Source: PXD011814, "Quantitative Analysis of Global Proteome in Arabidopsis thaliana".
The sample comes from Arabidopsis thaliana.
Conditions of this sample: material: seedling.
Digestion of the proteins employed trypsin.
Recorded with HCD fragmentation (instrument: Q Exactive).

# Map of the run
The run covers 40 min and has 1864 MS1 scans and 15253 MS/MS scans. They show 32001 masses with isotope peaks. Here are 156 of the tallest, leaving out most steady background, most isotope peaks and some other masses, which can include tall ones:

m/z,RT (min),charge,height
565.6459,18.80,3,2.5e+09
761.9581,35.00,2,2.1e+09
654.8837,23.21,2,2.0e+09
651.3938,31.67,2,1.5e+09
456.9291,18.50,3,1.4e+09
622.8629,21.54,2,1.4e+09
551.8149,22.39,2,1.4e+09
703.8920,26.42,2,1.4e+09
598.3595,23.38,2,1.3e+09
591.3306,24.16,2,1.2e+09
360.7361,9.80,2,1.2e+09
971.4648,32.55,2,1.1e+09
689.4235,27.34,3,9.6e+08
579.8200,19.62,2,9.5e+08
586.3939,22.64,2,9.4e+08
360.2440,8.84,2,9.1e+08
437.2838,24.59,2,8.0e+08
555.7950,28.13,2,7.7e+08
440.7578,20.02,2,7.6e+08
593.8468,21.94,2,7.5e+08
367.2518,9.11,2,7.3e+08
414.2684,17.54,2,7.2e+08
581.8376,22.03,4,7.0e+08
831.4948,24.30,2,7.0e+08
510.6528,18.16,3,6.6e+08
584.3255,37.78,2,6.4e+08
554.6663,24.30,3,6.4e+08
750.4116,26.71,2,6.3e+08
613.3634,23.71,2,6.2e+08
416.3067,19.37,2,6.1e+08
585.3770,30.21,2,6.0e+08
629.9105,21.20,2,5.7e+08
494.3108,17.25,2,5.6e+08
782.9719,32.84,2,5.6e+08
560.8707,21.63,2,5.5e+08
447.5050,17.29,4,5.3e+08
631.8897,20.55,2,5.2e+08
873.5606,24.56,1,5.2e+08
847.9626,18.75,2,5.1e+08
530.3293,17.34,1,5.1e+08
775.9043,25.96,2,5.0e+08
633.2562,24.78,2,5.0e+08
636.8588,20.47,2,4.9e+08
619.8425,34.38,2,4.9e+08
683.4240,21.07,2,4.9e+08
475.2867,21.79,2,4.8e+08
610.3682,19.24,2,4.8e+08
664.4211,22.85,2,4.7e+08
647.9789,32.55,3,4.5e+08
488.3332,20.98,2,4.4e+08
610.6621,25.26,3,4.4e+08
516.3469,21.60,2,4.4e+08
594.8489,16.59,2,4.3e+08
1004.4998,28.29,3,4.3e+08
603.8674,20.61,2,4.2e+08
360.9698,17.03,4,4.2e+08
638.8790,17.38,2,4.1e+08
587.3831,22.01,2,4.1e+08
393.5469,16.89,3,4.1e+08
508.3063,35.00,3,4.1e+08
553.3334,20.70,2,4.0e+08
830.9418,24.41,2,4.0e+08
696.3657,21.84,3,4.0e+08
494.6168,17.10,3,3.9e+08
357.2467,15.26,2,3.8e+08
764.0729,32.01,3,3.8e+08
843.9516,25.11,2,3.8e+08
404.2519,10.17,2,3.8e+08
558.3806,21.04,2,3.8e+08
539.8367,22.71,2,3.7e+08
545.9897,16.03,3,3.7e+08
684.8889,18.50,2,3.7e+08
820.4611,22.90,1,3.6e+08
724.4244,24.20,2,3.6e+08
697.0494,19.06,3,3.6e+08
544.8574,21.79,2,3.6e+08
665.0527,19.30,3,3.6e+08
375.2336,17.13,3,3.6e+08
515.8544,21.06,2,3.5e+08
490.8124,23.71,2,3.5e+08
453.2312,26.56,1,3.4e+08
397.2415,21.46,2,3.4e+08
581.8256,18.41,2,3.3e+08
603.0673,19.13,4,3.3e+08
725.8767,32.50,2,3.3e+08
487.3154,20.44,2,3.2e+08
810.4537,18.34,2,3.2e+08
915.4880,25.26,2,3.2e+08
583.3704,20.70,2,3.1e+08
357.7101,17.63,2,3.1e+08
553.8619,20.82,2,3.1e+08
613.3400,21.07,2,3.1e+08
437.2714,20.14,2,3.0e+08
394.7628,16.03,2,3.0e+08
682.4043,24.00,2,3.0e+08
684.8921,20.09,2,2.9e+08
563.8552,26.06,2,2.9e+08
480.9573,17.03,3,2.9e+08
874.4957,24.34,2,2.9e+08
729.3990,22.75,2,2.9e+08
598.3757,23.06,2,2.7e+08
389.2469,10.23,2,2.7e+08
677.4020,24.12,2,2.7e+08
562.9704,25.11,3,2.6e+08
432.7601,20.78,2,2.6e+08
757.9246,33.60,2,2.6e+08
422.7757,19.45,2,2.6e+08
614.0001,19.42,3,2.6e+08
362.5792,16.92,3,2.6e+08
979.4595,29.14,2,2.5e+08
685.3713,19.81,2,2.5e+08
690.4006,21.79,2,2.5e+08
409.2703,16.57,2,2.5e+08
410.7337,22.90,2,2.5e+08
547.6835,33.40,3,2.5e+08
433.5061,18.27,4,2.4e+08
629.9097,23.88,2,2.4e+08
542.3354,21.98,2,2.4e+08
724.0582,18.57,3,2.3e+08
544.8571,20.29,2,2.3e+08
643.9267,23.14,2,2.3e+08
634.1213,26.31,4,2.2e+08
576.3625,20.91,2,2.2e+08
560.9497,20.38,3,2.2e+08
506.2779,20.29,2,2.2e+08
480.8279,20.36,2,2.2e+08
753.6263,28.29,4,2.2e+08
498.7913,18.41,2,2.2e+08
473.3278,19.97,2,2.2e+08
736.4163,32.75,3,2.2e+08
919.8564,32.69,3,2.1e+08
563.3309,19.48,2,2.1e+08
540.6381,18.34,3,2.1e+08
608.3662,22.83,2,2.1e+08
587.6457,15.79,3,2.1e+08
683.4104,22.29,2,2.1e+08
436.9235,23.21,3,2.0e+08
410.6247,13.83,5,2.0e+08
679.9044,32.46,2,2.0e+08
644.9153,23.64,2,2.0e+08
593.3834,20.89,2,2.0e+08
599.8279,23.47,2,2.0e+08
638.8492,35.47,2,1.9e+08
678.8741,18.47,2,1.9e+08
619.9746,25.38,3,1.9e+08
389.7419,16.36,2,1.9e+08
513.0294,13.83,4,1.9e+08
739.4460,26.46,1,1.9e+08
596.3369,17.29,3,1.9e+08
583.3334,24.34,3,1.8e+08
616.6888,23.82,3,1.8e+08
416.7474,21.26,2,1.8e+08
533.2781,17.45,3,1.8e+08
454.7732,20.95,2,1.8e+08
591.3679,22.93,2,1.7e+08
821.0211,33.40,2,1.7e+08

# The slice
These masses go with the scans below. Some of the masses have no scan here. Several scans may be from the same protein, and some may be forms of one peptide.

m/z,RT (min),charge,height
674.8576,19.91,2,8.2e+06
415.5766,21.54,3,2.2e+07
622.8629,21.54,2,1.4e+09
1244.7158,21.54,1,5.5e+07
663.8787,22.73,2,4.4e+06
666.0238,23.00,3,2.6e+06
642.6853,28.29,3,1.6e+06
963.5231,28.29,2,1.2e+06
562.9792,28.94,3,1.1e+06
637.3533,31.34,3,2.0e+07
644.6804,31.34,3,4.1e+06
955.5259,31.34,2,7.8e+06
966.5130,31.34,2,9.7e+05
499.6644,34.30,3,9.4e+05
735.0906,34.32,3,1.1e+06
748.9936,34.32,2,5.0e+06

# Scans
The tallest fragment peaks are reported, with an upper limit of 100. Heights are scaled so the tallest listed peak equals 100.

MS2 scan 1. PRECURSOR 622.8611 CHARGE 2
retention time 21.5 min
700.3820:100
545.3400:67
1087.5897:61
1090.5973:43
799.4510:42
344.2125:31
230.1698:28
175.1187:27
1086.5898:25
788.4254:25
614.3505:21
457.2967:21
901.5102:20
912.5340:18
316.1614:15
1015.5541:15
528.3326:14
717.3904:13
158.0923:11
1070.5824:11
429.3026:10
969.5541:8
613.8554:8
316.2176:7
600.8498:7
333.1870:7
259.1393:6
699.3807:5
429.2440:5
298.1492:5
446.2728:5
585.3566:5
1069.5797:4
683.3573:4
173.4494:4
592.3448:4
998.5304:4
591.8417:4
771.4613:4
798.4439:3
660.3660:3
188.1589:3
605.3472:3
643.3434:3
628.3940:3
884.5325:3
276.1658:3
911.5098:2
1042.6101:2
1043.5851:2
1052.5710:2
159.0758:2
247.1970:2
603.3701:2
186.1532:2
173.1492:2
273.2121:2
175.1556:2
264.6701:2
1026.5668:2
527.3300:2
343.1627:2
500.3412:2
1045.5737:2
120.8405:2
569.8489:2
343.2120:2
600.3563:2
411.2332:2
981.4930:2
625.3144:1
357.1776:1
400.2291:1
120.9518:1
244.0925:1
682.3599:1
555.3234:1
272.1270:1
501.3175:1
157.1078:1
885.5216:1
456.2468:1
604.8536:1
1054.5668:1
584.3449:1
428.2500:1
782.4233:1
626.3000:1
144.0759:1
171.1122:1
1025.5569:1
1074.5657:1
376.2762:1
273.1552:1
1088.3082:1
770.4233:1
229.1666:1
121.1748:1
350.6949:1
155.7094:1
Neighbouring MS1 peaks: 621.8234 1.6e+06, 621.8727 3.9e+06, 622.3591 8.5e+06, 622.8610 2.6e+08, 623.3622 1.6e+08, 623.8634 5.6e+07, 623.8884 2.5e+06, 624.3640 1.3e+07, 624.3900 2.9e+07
Proposed sequence: [+229.1629]-NLAGDVIGTR
Assignment confidence: confident, 99%
Protein: Chlorophyll a-b binding protein CP29.1, chloroplastic (LHCB4.1, Q07473)
Interpreted peaks: 157.1078 -> y1-H2O; 158.0923 -> y1-NH3; 159.0758 -> GT internal; 171.1122 -> IG internal; 175.1187 -> y1; 230.1698 -> whole tag; 244.0925 -> AGD internal; 259.1393 -> y2-NH3; 276.1658 -> y2; 316.1614 -> y3-NH3; 316.2176 -> a1; 333.1870 -> y3; 343.1627 -> AGDV internal; 344.2125 -> b1; 357.1776 -> LAGD internal; 429.2440 -> y4-NH3; 429.3026 -> a2; 446.2728 -> y4; 457.2967 -> b2; 500.3412 -> a3; 527.3300 -> y5-H2O; 528.3326 -> b3; 545.3400 -> y5; 585.3566 -> b4; 613.8554 -> prec-H2O++; 614.3505 -> prec-NH3++; 643.3434 -> y6-NH3; 660.3660 -> y6; 683.3573 -> b5-NH3; 699.3807 -> y7-H2O; 700.3820 -> b5; 717.3904 -> y7; 782.4233 -> b6-NH3; 788.4254 -> y8; 799.4510 -> b6; 901.5102 -> y9; 912.5340 -> b7; 969.5541 -> b8

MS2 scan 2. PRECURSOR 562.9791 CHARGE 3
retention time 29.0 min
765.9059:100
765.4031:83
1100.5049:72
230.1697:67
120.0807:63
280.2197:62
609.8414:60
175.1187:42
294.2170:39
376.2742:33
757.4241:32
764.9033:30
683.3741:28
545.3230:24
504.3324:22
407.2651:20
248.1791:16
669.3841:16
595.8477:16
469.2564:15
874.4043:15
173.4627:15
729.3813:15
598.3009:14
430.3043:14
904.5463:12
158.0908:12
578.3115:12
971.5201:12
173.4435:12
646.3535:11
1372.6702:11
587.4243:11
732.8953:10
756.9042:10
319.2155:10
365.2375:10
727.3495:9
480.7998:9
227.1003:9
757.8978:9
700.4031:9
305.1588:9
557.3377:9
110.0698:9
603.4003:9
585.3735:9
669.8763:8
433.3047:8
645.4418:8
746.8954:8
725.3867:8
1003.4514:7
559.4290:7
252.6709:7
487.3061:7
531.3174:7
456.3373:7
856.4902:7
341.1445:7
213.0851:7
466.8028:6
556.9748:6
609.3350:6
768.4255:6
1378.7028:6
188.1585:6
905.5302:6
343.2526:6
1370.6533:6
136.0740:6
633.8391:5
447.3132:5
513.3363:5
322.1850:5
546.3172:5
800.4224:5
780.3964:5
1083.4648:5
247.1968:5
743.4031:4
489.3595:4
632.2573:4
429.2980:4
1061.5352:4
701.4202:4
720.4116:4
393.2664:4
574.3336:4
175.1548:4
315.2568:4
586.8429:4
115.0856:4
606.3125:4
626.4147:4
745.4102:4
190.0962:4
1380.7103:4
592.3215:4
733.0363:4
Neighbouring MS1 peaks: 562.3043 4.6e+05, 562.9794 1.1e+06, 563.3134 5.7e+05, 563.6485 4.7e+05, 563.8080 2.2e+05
Proposed sequence: [+229.1629]-K[+229.1629]PEFEEFFR
Assignment confidence: confident, 99%
Protein: Pentatricopeptide repeat-containing protein At5g04810, chloroplastic (PPR4, Q0WMY5)
Interpreted peaks: 120.0807 -> immonium F; 158.0908 -> y1-NH3; 175.1187 -> y1; 230.1697 -> whole tag; 294.2170 -> b1++; 305.1588 -> y2-NH3; 322.1850 -> y2; 407.2651 -> b3++; 469.2564 -> y3; 480.7998 -> b4++; 545.3230 -> b5++; 556.9748 -> prec-H2O+++; 559.4290 -> a1; 587.4243 -> b1; 598.3009 -> y4; 609.8414 -> b6++; 632.2573 -> PEFEE internal; 683.3741 -> b7++; 727.3495 -> y5; 756.9042 -> b8++; 874.4043 -> y6; 1003.4514 -> y7; 1083.4648 -> y8-NH3; 1100.5049 -> y8

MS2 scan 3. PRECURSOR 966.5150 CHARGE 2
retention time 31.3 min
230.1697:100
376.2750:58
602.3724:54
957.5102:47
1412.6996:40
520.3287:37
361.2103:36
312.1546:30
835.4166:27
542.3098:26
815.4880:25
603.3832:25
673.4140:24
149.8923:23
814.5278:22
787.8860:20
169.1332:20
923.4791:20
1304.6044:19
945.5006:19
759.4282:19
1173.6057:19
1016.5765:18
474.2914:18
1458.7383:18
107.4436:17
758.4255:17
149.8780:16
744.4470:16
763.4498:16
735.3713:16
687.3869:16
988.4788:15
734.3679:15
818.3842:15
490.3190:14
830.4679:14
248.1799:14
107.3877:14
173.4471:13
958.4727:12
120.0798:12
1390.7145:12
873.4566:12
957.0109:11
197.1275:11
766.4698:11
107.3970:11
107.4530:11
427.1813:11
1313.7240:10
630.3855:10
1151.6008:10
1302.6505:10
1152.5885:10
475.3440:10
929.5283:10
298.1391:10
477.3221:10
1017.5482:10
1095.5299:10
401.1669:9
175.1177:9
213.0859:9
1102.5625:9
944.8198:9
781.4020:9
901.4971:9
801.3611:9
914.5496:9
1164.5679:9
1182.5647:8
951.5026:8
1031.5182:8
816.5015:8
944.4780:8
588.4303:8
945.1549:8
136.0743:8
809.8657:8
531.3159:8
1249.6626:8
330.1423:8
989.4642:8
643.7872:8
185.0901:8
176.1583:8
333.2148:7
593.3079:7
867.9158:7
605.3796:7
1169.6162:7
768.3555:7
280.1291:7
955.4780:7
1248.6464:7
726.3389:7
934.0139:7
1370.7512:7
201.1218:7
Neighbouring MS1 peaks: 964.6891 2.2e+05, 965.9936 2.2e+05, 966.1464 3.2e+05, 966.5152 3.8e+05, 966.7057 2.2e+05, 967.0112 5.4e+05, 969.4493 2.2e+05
Proposed sequence: [+229.1629]-MIGVEAAGFGLDSGK[+229.1629], carrying a sodium ion in place of a proton (+21.982 Da) at an undetermined site
Assignment confidence: probable, 90%
Protein: Tryptophan synthase beta chain 1, chloroplastic (TSB1, P14671) (or a close relative)
Interpreted peaks: 120.0798 -> immonium F; 230.1697 -> whole tag; 333.2148 -> a1; 361.2103 -> b1; 376.2750 -> y1; 474.2914 -> b2; 520.3287 -> y3; 531.3159 -> b3; 630.3855 -> b4; 759.4282 -> b5; 830.4679 -> b6; 901.4971 -> b7; 957.5102 -> prec-H2O++; 1031.5182 -> y8; 1102.5625 -> y9; 1173.6057 -> y10; 1302.6505 -> y11; 1412.6996 -> b12; 1458.7383 -> y13

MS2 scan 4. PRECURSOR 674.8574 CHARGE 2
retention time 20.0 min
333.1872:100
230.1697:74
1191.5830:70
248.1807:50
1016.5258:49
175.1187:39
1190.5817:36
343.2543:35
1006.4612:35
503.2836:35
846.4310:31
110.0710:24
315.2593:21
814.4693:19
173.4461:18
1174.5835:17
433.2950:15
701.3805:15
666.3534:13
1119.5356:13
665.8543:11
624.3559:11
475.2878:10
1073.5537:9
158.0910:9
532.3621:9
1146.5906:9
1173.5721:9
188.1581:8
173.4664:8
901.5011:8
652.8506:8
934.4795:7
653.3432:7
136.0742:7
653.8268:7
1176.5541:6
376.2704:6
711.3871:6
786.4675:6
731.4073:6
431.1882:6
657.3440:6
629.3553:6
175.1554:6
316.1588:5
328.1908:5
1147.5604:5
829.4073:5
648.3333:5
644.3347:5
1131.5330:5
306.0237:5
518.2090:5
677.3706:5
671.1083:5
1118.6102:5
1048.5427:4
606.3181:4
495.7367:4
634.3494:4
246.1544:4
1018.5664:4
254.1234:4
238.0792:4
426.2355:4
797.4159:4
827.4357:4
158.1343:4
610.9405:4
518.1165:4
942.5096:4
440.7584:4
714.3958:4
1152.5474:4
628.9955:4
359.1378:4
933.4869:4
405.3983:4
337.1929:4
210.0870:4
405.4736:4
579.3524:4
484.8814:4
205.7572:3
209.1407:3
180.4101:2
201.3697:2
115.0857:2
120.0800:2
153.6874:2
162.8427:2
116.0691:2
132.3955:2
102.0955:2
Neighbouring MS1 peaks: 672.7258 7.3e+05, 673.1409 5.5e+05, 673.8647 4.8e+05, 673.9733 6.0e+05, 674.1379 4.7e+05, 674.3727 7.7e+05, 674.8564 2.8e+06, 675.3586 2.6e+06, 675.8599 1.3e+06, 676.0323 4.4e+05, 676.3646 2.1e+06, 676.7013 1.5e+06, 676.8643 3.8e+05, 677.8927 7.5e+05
Proposed sequence: [+229.1629]-LC[+57.0215]PTLSDGTR
Assignment confidence: confident, 99%
Protein: Tryptophan synthase beta chain 1, chloroplastic (TSB1, P14671)
Interpreted peaks: 158.0910 -> y1-NH3; 175.1187 -> y1; 230.1697 -> whole tag; 315.2593 -> a1; 316.1588 -> y3-NH3; 333.1872 -> y3; 343.2543 -> b1; 359.1378 -> C[+57.0215]PT internal; 431.1882 -> y4-NH3; 475.2878 -> a2; 503.2836 -> b2; 648.3333 -> y6; 665.8543 -> prec-H2O++; 666.3534 -> prec-H2O++ M+1; 701.3805 -> b4; 814.4693 -> b5; 829.4073 -> y8-NH3; 846.4310 -> y8; 901.5011 -> b6; 1006.4612 -> y9; 1016.5258 -> b7; 1073.5537 -> b8

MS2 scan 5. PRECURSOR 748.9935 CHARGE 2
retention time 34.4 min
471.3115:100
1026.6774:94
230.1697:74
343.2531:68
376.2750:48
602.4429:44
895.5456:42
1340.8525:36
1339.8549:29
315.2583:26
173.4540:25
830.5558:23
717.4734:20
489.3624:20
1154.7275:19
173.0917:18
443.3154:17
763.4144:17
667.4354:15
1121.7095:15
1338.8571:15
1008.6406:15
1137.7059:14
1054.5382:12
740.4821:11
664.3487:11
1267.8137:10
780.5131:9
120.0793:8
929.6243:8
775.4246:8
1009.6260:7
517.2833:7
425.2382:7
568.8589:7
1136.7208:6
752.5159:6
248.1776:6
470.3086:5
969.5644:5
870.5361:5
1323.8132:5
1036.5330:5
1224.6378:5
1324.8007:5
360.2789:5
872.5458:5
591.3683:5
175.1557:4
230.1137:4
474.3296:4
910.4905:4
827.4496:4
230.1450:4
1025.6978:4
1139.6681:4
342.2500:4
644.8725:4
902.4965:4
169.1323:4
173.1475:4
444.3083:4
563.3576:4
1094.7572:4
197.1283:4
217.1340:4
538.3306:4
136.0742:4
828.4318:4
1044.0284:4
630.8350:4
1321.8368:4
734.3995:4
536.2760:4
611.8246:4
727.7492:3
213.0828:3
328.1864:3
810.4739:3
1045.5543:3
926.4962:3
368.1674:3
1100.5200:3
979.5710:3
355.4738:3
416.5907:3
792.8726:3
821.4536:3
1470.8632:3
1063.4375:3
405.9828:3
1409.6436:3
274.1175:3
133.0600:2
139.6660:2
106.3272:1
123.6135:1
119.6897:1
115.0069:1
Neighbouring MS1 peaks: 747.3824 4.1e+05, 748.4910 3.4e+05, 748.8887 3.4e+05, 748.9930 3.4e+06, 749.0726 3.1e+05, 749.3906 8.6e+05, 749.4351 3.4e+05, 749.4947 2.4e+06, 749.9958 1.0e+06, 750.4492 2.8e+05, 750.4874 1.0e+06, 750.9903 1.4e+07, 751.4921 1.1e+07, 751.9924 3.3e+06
Proposed sequence: [+229.1629]-LQPVIDLLK[+229.1629]
Assignment confidence: confident, 99%
Protein: Threonylcarbamoyl-AMP synthase (At3g01920, A0A1I9LM38)
Interpreted peaks: 169.1323 -> PV-CO internal; 197.1283 -> PV internal; 230.1697 -> whole tag; 315.2583 -> a1; 328.1864 -> VID internal; 343.2531 -> b1; 376.2750 -> y1; 425.2382 -> PVID internal; 443.3154 -> a2; 471.3115 -> b2; 489.3624 -> y2; 568.8589 -> y8-H2O++; 602.4429 -> y3; 667.4354 -> b4; 717.4734 -> y4; 740.4821 -> prec-NH3++; 780.5131 -> b5; 830.5558 -> y5; 895.5456 -> b6; 929.6243 -> y6; 1008.6406 -> b7; 1026.6774 -> y7; 1121.7095 -> b8; 1136.7208 -> y8-H2O; 1137.7059 -> y8-NH3; 1154.7275 -> y8

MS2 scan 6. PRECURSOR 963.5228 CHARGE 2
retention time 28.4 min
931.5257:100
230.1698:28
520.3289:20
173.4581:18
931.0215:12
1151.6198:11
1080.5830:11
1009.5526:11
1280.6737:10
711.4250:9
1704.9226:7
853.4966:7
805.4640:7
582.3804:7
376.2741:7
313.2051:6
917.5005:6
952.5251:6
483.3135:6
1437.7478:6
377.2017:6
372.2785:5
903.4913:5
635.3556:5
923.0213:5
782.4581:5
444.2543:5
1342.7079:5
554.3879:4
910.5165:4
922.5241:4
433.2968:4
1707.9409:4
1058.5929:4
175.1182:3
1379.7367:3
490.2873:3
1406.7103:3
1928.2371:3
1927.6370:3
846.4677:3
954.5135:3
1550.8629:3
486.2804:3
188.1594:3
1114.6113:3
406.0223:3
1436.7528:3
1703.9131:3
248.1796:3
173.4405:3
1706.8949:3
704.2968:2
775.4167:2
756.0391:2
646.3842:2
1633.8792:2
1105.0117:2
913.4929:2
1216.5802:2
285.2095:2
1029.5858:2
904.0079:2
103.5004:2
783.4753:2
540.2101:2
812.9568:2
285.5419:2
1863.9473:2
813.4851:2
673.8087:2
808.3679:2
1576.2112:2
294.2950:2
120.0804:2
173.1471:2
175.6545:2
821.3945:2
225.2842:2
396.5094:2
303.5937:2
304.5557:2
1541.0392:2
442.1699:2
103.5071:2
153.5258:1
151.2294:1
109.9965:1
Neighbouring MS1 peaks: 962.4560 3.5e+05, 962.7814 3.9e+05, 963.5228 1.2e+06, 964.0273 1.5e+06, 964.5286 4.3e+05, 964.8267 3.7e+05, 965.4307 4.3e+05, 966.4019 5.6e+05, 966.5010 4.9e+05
Relative to scan 3, the neutral mass is about 5.98 Da lighter. Recurring here: scan 3's y1 and y3. Moved by the same mass: scan 3's b12 to 1406.7103.
Proposed sequence: [+229.1629]-M[+15.9949]IGVEAAGFGLDSGK[+229.1629]
Assignment confidence: confident, 99%
Protein: Tryptophan synthase beta chain 1, chloroplastic (TSB1, P14671) (or a close relative)
Interpreted peaks: 120.0804 -> immonium F; 230.1698 -> whole tag; 376.2741 -> y1; 377.2017 -> b1; 433.2968 -> y2; 483.3135 -> b3-CH4SO; 490.2873 -> b2; 520.3289 -> y3; 582.3804 -> b4-CH4SO; 635.3556 -> y4; 646.3842 -> b4; 711.4250 -> b5-CH4SO; 775.4167 -> b5; 782.4581 -> b6-CH4SO; 805.4640 -> y6; 846.4677 -> b6; 853.4966 -> b7-CH4SO; 910.5165 -> b8-CH4SO; 917.5005 -> b7; 931.5257 -> prec-CH4SO++; 952.5251 -> y7; 954.5135 -> prec-H2O++; 1009.5526 -> y8; 1080.5830 -> y9; 1114.6113 -> b10-CH4SO; 1151.6198 -> y10; 1280.6737 -> y11; 1379.7367 -> y12; 1406.7103 -> b12; 1436.7528 -> y13

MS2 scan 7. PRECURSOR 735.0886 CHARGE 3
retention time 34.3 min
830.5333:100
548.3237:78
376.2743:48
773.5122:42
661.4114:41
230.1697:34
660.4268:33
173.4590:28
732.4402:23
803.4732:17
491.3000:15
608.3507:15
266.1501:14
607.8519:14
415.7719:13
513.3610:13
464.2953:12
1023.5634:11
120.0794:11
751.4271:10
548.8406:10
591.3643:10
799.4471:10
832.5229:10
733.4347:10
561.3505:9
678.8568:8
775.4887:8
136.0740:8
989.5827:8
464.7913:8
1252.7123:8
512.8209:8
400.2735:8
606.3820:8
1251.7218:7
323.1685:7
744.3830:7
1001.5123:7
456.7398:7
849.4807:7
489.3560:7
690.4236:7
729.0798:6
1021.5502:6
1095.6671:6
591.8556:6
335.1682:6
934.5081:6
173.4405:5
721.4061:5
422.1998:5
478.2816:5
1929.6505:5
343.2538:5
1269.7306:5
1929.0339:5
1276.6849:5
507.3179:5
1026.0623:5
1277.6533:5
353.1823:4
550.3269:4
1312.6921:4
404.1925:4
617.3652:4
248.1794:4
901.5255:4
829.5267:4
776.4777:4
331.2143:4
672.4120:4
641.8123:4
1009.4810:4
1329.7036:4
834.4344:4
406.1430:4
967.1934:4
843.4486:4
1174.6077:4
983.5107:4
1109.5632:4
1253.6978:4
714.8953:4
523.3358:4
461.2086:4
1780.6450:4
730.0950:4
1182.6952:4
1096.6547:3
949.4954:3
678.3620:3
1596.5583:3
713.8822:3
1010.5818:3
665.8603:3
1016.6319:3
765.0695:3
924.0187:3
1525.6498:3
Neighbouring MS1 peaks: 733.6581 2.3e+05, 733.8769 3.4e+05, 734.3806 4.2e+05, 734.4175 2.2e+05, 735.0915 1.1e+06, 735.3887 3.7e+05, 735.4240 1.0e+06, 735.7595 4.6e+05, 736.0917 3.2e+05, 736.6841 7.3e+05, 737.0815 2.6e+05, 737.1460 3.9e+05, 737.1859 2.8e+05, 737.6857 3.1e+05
Proposed sequence: [+229.1629]-GIIFLGPPASSMAALGDK[+229.1629]
Assignment confidence: confident, 99%
Protein: Acetyl-CoA carboxylase 1 (ACC1, Q38970)
Interpreted peaks: 120.0794 -> immonium F; 230.1697 -> whole tag; 266.1501 -> y3-NH3++; 323.1685 -> GPPA internal; 331.2143 -> y4++; 353.1823 -> PPAS internal; 376.2743 -> y1; 400.2735 -> b2; 491.3000 -> y2; 513.3610 -> b3; 548.3237 -> y3; 660.4268 -> b4; 661.4114 -> y4; 678.3620 -> y12-H2O++; 678.8568 -> y12-NH3++; 729.0798 -> prec-H2O+++; 732.4402 -> y5; 773.5122 -> b5; 803.4732 -> y6; 830.5333 -> b6; 934.5081 -> y7; 1021.5502 -> y8; 1095.6671 -> b9; 1182.6952 -> b10; 1251.7218 -> b11-H2O; 1269.7306 -> b11; 1276.6849 -> y11

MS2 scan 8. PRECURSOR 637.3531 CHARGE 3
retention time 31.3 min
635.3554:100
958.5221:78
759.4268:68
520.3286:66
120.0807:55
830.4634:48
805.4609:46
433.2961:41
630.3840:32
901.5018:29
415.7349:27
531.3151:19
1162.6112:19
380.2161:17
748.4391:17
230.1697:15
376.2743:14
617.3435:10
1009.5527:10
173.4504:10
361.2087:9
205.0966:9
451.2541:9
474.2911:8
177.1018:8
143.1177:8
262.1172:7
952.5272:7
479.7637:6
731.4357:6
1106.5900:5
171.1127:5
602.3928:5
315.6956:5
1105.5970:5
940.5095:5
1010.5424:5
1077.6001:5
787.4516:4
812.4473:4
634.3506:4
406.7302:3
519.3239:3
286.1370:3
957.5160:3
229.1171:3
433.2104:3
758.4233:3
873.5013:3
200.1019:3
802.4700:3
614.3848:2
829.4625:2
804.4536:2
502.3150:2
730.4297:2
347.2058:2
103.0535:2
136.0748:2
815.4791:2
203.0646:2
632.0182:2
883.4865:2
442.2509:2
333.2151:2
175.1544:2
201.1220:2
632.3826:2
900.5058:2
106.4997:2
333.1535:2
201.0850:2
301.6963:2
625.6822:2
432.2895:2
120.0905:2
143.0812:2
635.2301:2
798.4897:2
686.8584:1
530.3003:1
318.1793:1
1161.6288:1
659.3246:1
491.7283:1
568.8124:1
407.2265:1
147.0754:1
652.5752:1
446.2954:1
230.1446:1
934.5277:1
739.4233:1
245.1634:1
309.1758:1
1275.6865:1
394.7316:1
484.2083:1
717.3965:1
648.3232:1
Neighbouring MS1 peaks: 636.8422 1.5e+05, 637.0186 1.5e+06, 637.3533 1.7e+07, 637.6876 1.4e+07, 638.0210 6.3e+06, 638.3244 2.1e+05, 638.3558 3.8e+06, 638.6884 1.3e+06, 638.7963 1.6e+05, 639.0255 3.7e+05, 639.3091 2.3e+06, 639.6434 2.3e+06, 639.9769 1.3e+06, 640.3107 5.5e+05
Compared with scan 6, this peptide measures about 15.99 Da lighter. Recurring here: scan 6's y1, y2, y3, y4, y6, y7 and y8. Shifted by that mass: that scan's b1 to 361.2087, b2 to 474.2911, b4 to 630.3840, b5 to 759.4268, b6 to 830.4634.
Proposed sequence: [+229.1629]-MIGVEAAGFGLDSGK[+229.1629]
Assignment confidence: confident, 99%
Protein: Tryptophan synthase beta chain 1, chloroplastic (TSB1, P14671) (or a close relative)
Interpreted peaks: 120.0807 -> immonium F; 143.0812 -> AA internal; 143.1177 -> IG-CO internal; 171.1127 -> IG internal; 177.1018 -> GF-CO internal; 200.1019 -> AAG internal; 201.0850 -> EA internal; 201.1220 -> VE-CO internal; 203.0646 -> DS internal; 205.0966 -> GF internal; 229.1171 -> VE internal; 230.1697 -> whole tag; 262.1172 -> GFG internal; 286.1370 -> GVE internal; 309.1758 -> y4-H2O++; 318.1793 -> y4++; 333.1535 -> AGFG internal; 333.2151 -> a1; 361.2087 -> b1; 376.2743 -> y1; 433.2104 -> FGLD internal; 433.2961 -> y2; 446.2954 -> a2; 474.2911 -> b2; 502.3150 -> y3-H2O; 520.3286 -> y3; 531.3151 -> b3; 602.3928 -> a4; 617.3435 -> y4-H2O; 630.3840 -> b4; 635.3554 -> y4; 730.4297 -> y5-H2O; 731.4357 -> a5; 748.4391 -> y5; 759.4268 -> b5; 787.4516 -> y6-H2O; 802.4700 -> a6; 805.4609 -> y6; 812.4473 -> b6-H2O; 830.4634 -> b6; 873.5013 -> a7; 883.4865 -> b7-H2O; 901.5018 -> b7; 940.5095 -> b8-H2O; 952.5272 -> y7; 958.5221 -> b8; 1009.5527 -> y8; 1077.6001 -> a9; 1105.5970 -> b9; 1162.6112 -> b10; 1275.6865 -> b11

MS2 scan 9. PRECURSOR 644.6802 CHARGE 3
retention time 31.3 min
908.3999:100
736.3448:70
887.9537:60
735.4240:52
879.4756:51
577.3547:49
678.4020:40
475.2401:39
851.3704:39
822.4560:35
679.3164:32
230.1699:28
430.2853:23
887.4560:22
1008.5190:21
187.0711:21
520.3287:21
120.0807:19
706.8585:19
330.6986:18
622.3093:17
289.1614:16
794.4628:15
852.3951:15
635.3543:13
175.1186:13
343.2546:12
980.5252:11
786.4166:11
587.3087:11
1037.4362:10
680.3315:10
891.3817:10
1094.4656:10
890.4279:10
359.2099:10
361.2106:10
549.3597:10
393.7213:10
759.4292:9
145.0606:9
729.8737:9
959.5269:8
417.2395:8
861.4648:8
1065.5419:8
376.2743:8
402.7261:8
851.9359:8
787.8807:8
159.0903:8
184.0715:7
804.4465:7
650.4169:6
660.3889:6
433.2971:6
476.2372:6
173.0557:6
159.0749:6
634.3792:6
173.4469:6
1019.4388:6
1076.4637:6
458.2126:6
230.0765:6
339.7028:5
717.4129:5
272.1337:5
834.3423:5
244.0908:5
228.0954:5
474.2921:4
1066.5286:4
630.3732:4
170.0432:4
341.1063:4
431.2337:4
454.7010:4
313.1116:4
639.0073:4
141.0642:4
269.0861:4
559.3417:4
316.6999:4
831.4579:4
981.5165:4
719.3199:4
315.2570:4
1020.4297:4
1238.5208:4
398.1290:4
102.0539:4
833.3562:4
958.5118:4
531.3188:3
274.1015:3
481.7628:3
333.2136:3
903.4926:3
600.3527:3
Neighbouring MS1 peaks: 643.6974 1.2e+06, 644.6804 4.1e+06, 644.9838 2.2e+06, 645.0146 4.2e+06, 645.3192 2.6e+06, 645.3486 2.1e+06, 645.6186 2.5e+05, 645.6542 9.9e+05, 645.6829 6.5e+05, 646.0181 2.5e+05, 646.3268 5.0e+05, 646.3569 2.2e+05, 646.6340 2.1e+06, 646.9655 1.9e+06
Proposed sequence: [+229.1629]-MIGVEAAGFGLDSGK[+229.1629] with a sodium ion in place of a proton (+21.982 Da) (unlocalised)
Assignment confidence: possible, 40%
Protein: Tryptophan synthase beta chain 1, chloroplastic (TSB1, P14671) (or a close relative), if the peptide is right
Interpreted peaks: 102.0539 -> immonium E; 120.0807 -> immonium F; 230.1699 -> whole tag; 333.2136 -> a1; 361.2106 -> b1; 376.2743 -> y1; 433.2971 -> y2; 474.2921 -> b2; 520.3287 -> y3; 531.3188 -> b3; 587.3087 -> y10++; 639.0073 -> prec-NH3+++; 729.8737 -> y13++; 759.4292 -> b5; 786.4166 -> y14++; 958.5118 -> b8

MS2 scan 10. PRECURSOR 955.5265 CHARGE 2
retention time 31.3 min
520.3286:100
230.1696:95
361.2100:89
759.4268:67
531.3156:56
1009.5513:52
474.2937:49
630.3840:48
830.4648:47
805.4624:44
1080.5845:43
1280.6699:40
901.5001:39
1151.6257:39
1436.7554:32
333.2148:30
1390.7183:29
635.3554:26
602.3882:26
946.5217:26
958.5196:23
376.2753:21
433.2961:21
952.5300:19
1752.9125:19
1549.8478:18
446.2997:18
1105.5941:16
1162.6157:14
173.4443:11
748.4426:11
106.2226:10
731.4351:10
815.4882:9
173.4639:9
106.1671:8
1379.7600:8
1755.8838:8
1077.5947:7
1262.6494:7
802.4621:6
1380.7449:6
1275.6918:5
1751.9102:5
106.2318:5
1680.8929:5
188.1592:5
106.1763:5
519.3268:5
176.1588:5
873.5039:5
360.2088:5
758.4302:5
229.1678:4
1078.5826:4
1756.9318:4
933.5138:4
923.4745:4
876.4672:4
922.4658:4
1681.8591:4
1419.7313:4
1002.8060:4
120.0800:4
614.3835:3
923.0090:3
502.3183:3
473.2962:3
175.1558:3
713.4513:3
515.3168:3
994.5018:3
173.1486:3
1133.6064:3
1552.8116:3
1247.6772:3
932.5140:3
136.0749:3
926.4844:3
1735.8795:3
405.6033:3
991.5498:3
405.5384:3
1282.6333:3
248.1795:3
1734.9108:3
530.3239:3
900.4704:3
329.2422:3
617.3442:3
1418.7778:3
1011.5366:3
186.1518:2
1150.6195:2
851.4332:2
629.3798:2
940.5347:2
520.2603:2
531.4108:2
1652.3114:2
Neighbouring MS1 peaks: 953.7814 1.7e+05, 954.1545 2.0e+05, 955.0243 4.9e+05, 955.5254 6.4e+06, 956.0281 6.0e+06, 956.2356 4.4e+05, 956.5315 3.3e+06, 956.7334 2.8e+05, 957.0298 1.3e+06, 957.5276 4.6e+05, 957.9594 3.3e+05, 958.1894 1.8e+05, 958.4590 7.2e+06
The same neutral mass as scan 8, in a different charge state and at about the same time. Recurring here: that scan's y1, y2, y3, y4, y5, y6, y7 and y8.
Proposed sequence: [+229.1629]-MIGVEAAGFGLDSGK[+229.1629]
Assignment confidence: confident, 99%
Protein: Tryptophan synthase beta chain 1, chloroplastic (TSB1, P14671) (or a close relative)
Interpreted peaks: 120.0800 -> immonium F; 230.1696 -> whole tag; 333.2148 -> a1; 361.2100 -> b1; 376.2753 -> y1; 433.2961 -> y2; 446.2997 -> a2; 474.2937 -> b2; 502.3183 -> y3-H2O; 520.3286 -> y3; 531.3156 -> b3; 602.3882 -> a4; 617.3442 -> y4-H2O; 630.3840 -> b4; 635.3554 -> y4; 731.4351 -> a5; 748.4426 -> y5; 759.4268 -> b5; 805.4624 -> y6; 830.4648 -> b6; 873.5039 -> a7; 901.5001 -> b7; 946.5217 -> prec-H2O++; 952.5300 -> y7; 958.5196 -> b8; 1009.5513 -> y8; 1077.5947 -> a9; 1080.5845 -> y9; 1105.5941 -> b9; 1133.6064 -> y10-H2O; 1151.6257 -> y10; 1162.6157 -> b10; 1262.6494 -> y11-H2O; 1275.6918 -> b11; 1280.6699 -> y11; 1390.7183 -> b12; 1419.7313 -> y13-NH3; 1436.7554 -> y13; 1549.8478 -> y14

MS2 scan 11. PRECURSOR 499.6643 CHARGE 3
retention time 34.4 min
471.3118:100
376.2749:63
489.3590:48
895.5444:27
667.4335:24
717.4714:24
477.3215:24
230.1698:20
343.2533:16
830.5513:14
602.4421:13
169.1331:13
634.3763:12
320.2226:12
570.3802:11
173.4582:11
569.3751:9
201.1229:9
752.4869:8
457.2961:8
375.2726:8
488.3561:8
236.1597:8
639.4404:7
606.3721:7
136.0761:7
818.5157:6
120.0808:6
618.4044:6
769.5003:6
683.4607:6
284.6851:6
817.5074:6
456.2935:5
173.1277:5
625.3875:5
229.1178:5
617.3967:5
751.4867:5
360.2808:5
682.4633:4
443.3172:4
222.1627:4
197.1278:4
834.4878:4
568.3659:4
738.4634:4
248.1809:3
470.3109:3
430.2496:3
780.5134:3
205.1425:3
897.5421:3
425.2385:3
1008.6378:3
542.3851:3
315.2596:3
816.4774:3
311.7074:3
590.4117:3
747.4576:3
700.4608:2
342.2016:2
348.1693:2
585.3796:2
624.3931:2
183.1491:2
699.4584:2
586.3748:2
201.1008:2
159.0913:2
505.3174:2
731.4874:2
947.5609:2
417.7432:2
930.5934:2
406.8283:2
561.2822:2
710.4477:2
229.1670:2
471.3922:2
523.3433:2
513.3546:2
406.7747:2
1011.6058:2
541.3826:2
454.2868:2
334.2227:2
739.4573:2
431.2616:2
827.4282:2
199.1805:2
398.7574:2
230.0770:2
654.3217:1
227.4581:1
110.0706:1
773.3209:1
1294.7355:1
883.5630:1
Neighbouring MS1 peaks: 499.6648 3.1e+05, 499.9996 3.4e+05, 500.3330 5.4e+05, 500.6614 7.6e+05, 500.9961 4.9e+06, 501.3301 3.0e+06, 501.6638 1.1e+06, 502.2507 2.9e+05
The same neutral mass as scan 5, at another charge and at about the same time. The peaks in common include that scan's b4, b5, b6, y1, y2, y3, y4 and y5.
Proposed sequence: [+229.1629]-LQPVIDLLK[+229.1629]
Assignment confidence: confident, 99%
Protein: Threonylcarbamoyl-AMP synthase (At3g01920, A0A1I9LM38)
Interpreted peaks: 169.1331 -> PV-CO internal; 197.1278 -> PV internal; 201.1229 -> ID-CO internal; 229.1178 -> ID internal; 230.1698 -> whole tag; 315.2596 -> a1; 342.2016 -> IDL internal; 343.2533 -> b1; 376.2749 -> y1; 406.7747 -> y5-H2O++; 425.2385 -> PVID internal; 443.3172 -> a2; 454.2868 -> b2-NH3; 471.3118 -> b2; 489.3590 -> y2; 568.3659 -> b3; 602.4421 -> y3; 639.4404 -> a4; 667.4335 -> b4; 699.4584 -> y4-H2O; 717.4714 -> y4; 780.5134 -> b5; 830.5513 -> y5; 895.5444 -> b6

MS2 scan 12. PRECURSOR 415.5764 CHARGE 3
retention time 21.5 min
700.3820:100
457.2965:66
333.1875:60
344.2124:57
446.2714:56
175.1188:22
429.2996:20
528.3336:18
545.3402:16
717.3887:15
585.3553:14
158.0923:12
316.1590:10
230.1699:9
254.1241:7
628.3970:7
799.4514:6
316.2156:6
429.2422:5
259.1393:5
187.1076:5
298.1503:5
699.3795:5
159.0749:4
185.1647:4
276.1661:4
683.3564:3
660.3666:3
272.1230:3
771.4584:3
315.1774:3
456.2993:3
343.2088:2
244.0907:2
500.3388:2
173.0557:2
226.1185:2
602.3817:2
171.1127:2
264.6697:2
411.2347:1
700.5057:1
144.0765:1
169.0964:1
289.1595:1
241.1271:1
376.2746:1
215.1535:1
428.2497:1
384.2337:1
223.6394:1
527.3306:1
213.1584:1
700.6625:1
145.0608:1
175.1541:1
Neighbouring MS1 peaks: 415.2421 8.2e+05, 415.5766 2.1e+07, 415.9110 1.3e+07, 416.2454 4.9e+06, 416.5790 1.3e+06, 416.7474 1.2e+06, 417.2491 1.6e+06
Same neutral mass as scan 1, at another charge and at about the same time. Recurring here: scan 1's b6, y1, y2, y3, y4, y5, y6 and y7.
Proposed sequence: [+229.1629]-NLAGDVIGTR
Assignment confidence: confident, 99%
Protein: Chlorophyll a-b binding protein CP29.1, chloroplastic (LHCB4.1, Q07473)
Interpreted peaks: 145.0608 -> GD-CO internal; 158.0923 -> y1-NH3; 159.0749 -> GT internal; 171.1127 -> IG internal; 173.0557 -> GD internal; 175.1188 -> y1; 185.1647 -> VI-CO internal; 213.1584 -> VI internal; 223.6394 -> y4++; 230.1699 -> whole tag; 244.0907 -> AGD internal; 259.1393 -> y2-NH3; 272.1230 -> GDV internal; 276.1661 -> y2; 315.1774 -> y3-H2O; 316.1590 -> y3-NH3; 316.2156 -> a1; 333.1875 -> y3; 344.2124 -> b1; 429.2422 -> y4-NH3; 429.2996 -> a2; 446.2714 -> y4; 457.2965 -> b2; 500.3388 -> a3; 527.3306 -> y5-H2O; 528.3336 -> b3; 545.3402 -> y5; 585.3553 -> b4; 660.3666 -> y6; 683.3564 -> b5-NH3; 699.3795 -> y7-H2O; 700.3820 -> b5; 717.3887 -> y7; 771.4584 -> a6; 799.4514 -> b6

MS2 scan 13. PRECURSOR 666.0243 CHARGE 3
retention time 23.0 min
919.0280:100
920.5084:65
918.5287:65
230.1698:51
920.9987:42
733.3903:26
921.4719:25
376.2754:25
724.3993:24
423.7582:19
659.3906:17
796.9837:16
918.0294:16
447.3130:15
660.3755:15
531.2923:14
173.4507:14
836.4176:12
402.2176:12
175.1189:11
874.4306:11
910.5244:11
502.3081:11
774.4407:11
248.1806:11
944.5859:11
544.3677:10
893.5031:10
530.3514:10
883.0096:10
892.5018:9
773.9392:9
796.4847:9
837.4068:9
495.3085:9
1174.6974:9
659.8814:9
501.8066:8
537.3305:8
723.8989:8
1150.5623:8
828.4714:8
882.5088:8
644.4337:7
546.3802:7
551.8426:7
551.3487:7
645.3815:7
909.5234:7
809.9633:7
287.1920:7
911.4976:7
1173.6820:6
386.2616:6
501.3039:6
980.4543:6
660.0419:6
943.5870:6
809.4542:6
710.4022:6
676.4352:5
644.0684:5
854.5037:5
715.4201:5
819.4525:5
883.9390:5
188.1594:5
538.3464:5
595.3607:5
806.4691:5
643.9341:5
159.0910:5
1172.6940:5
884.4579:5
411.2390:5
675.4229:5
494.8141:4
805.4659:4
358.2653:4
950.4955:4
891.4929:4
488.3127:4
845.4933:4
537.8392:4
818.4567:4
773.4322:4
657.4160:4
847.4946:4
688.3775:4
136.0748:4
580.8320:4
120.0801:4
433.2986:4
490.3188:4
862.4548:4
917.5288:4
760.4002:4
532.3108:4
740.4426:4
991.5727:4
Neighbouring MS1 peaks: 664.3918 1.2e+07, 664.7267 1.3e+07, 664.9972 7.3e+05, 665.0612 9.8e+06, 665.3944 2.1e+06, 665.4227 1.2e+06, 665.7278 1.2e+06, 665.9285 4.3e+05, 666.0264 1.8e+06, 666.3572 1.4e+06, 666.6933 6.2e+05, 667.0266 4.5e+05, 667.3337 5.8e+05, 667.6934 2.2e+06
Proposed sequence: unidentified

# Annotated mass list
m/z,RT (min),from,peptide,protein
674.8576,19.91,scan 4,[+229.1629]-LC[+57.0215]PTLSDGTR,TSB1
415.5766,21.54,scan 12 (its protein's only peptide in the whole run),[+229.1629]-NLAGDVIGTR,LHCB4.1 (rests on one peptide)
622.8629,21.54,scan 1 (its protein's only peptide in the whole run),[+229.1629]-NLAGDVIGTR,LHCB4.1 (rests on one peptide)
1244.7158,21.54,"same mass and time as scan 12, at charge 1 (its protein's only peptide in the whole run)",[+229.1629]-NLAGDVIGTR,LHCB4.1 (rests on one peptide)
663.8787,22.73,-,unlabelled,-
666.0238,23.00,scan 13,unlabelled,-
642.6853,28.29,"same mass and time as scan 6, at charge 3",[+229.1629]-M[+15.9949]IGVEAAGFGLDSGK[+229.1629],TSB1 (or a close relative)
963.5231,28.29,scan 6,[+229.1629]-M[+15.9949]IGVEAAGFGLDSGK[+229.1629],TSB1 (or a close relative)
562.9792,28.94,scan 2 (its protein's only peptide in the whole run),[+229.1629]-K[+229.1629]PEFEEFFR,PPR4 (rests on one peptide)
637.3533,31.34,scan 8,[+229.1629]-MIGVEAAGFGLDSGK[+229.1629],TSB1 (or a close relative)
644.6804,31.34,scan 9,[+229.1629]-MIGVEAAGFGLDSGK[+229.1629] with a sodium ion in place of a proton (+21.982 Da); the site is not settled (only a guess),"TSB1 (or a close relative), if the peptide is right"
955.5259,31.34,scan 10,[+229.1629]-MIGVEAAGFGLDSGK[+229.1629],TSB1 (or a close relative)
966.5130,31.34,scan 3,"[+229.1629]-MIGVEAAGFGLDSGK[+229.1629] and a sodium ion in place of a proton (+21.982 Da), position not fixed by the fragments",TSB1 (or a close relative)
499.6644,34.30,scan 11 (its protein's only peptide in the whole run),[+229.1629]-LQPVIDLLK[+229.1629],Threonylcarbamoyl-AMP synthase (A0A1I9LM38) (rests on one peptide)
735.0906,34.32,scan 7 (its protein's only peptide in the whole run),[+229.1629]-GIIFLGPPASSMAALGDK[+229.1629],ACC1 (rests on one peptide)
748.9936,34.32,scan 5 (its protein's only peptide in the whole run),[+229.1629]-LQPVIDLLK[+229.1629],Threonylcarbamoyl-AMP synthase (A0A1I9LM38) (rests on one peptide)

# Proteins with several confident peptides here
- Scans 3, 4, 6, 8 and 10: 2 peptides of Tryptophan synthase beta chain 1, chloroplastic (TSB1, P14671). These scans cover residues 330-344 and 439-448 of its 470 residues. 1 of the peptides could also come from a close relative. Scan 9 may belong here too.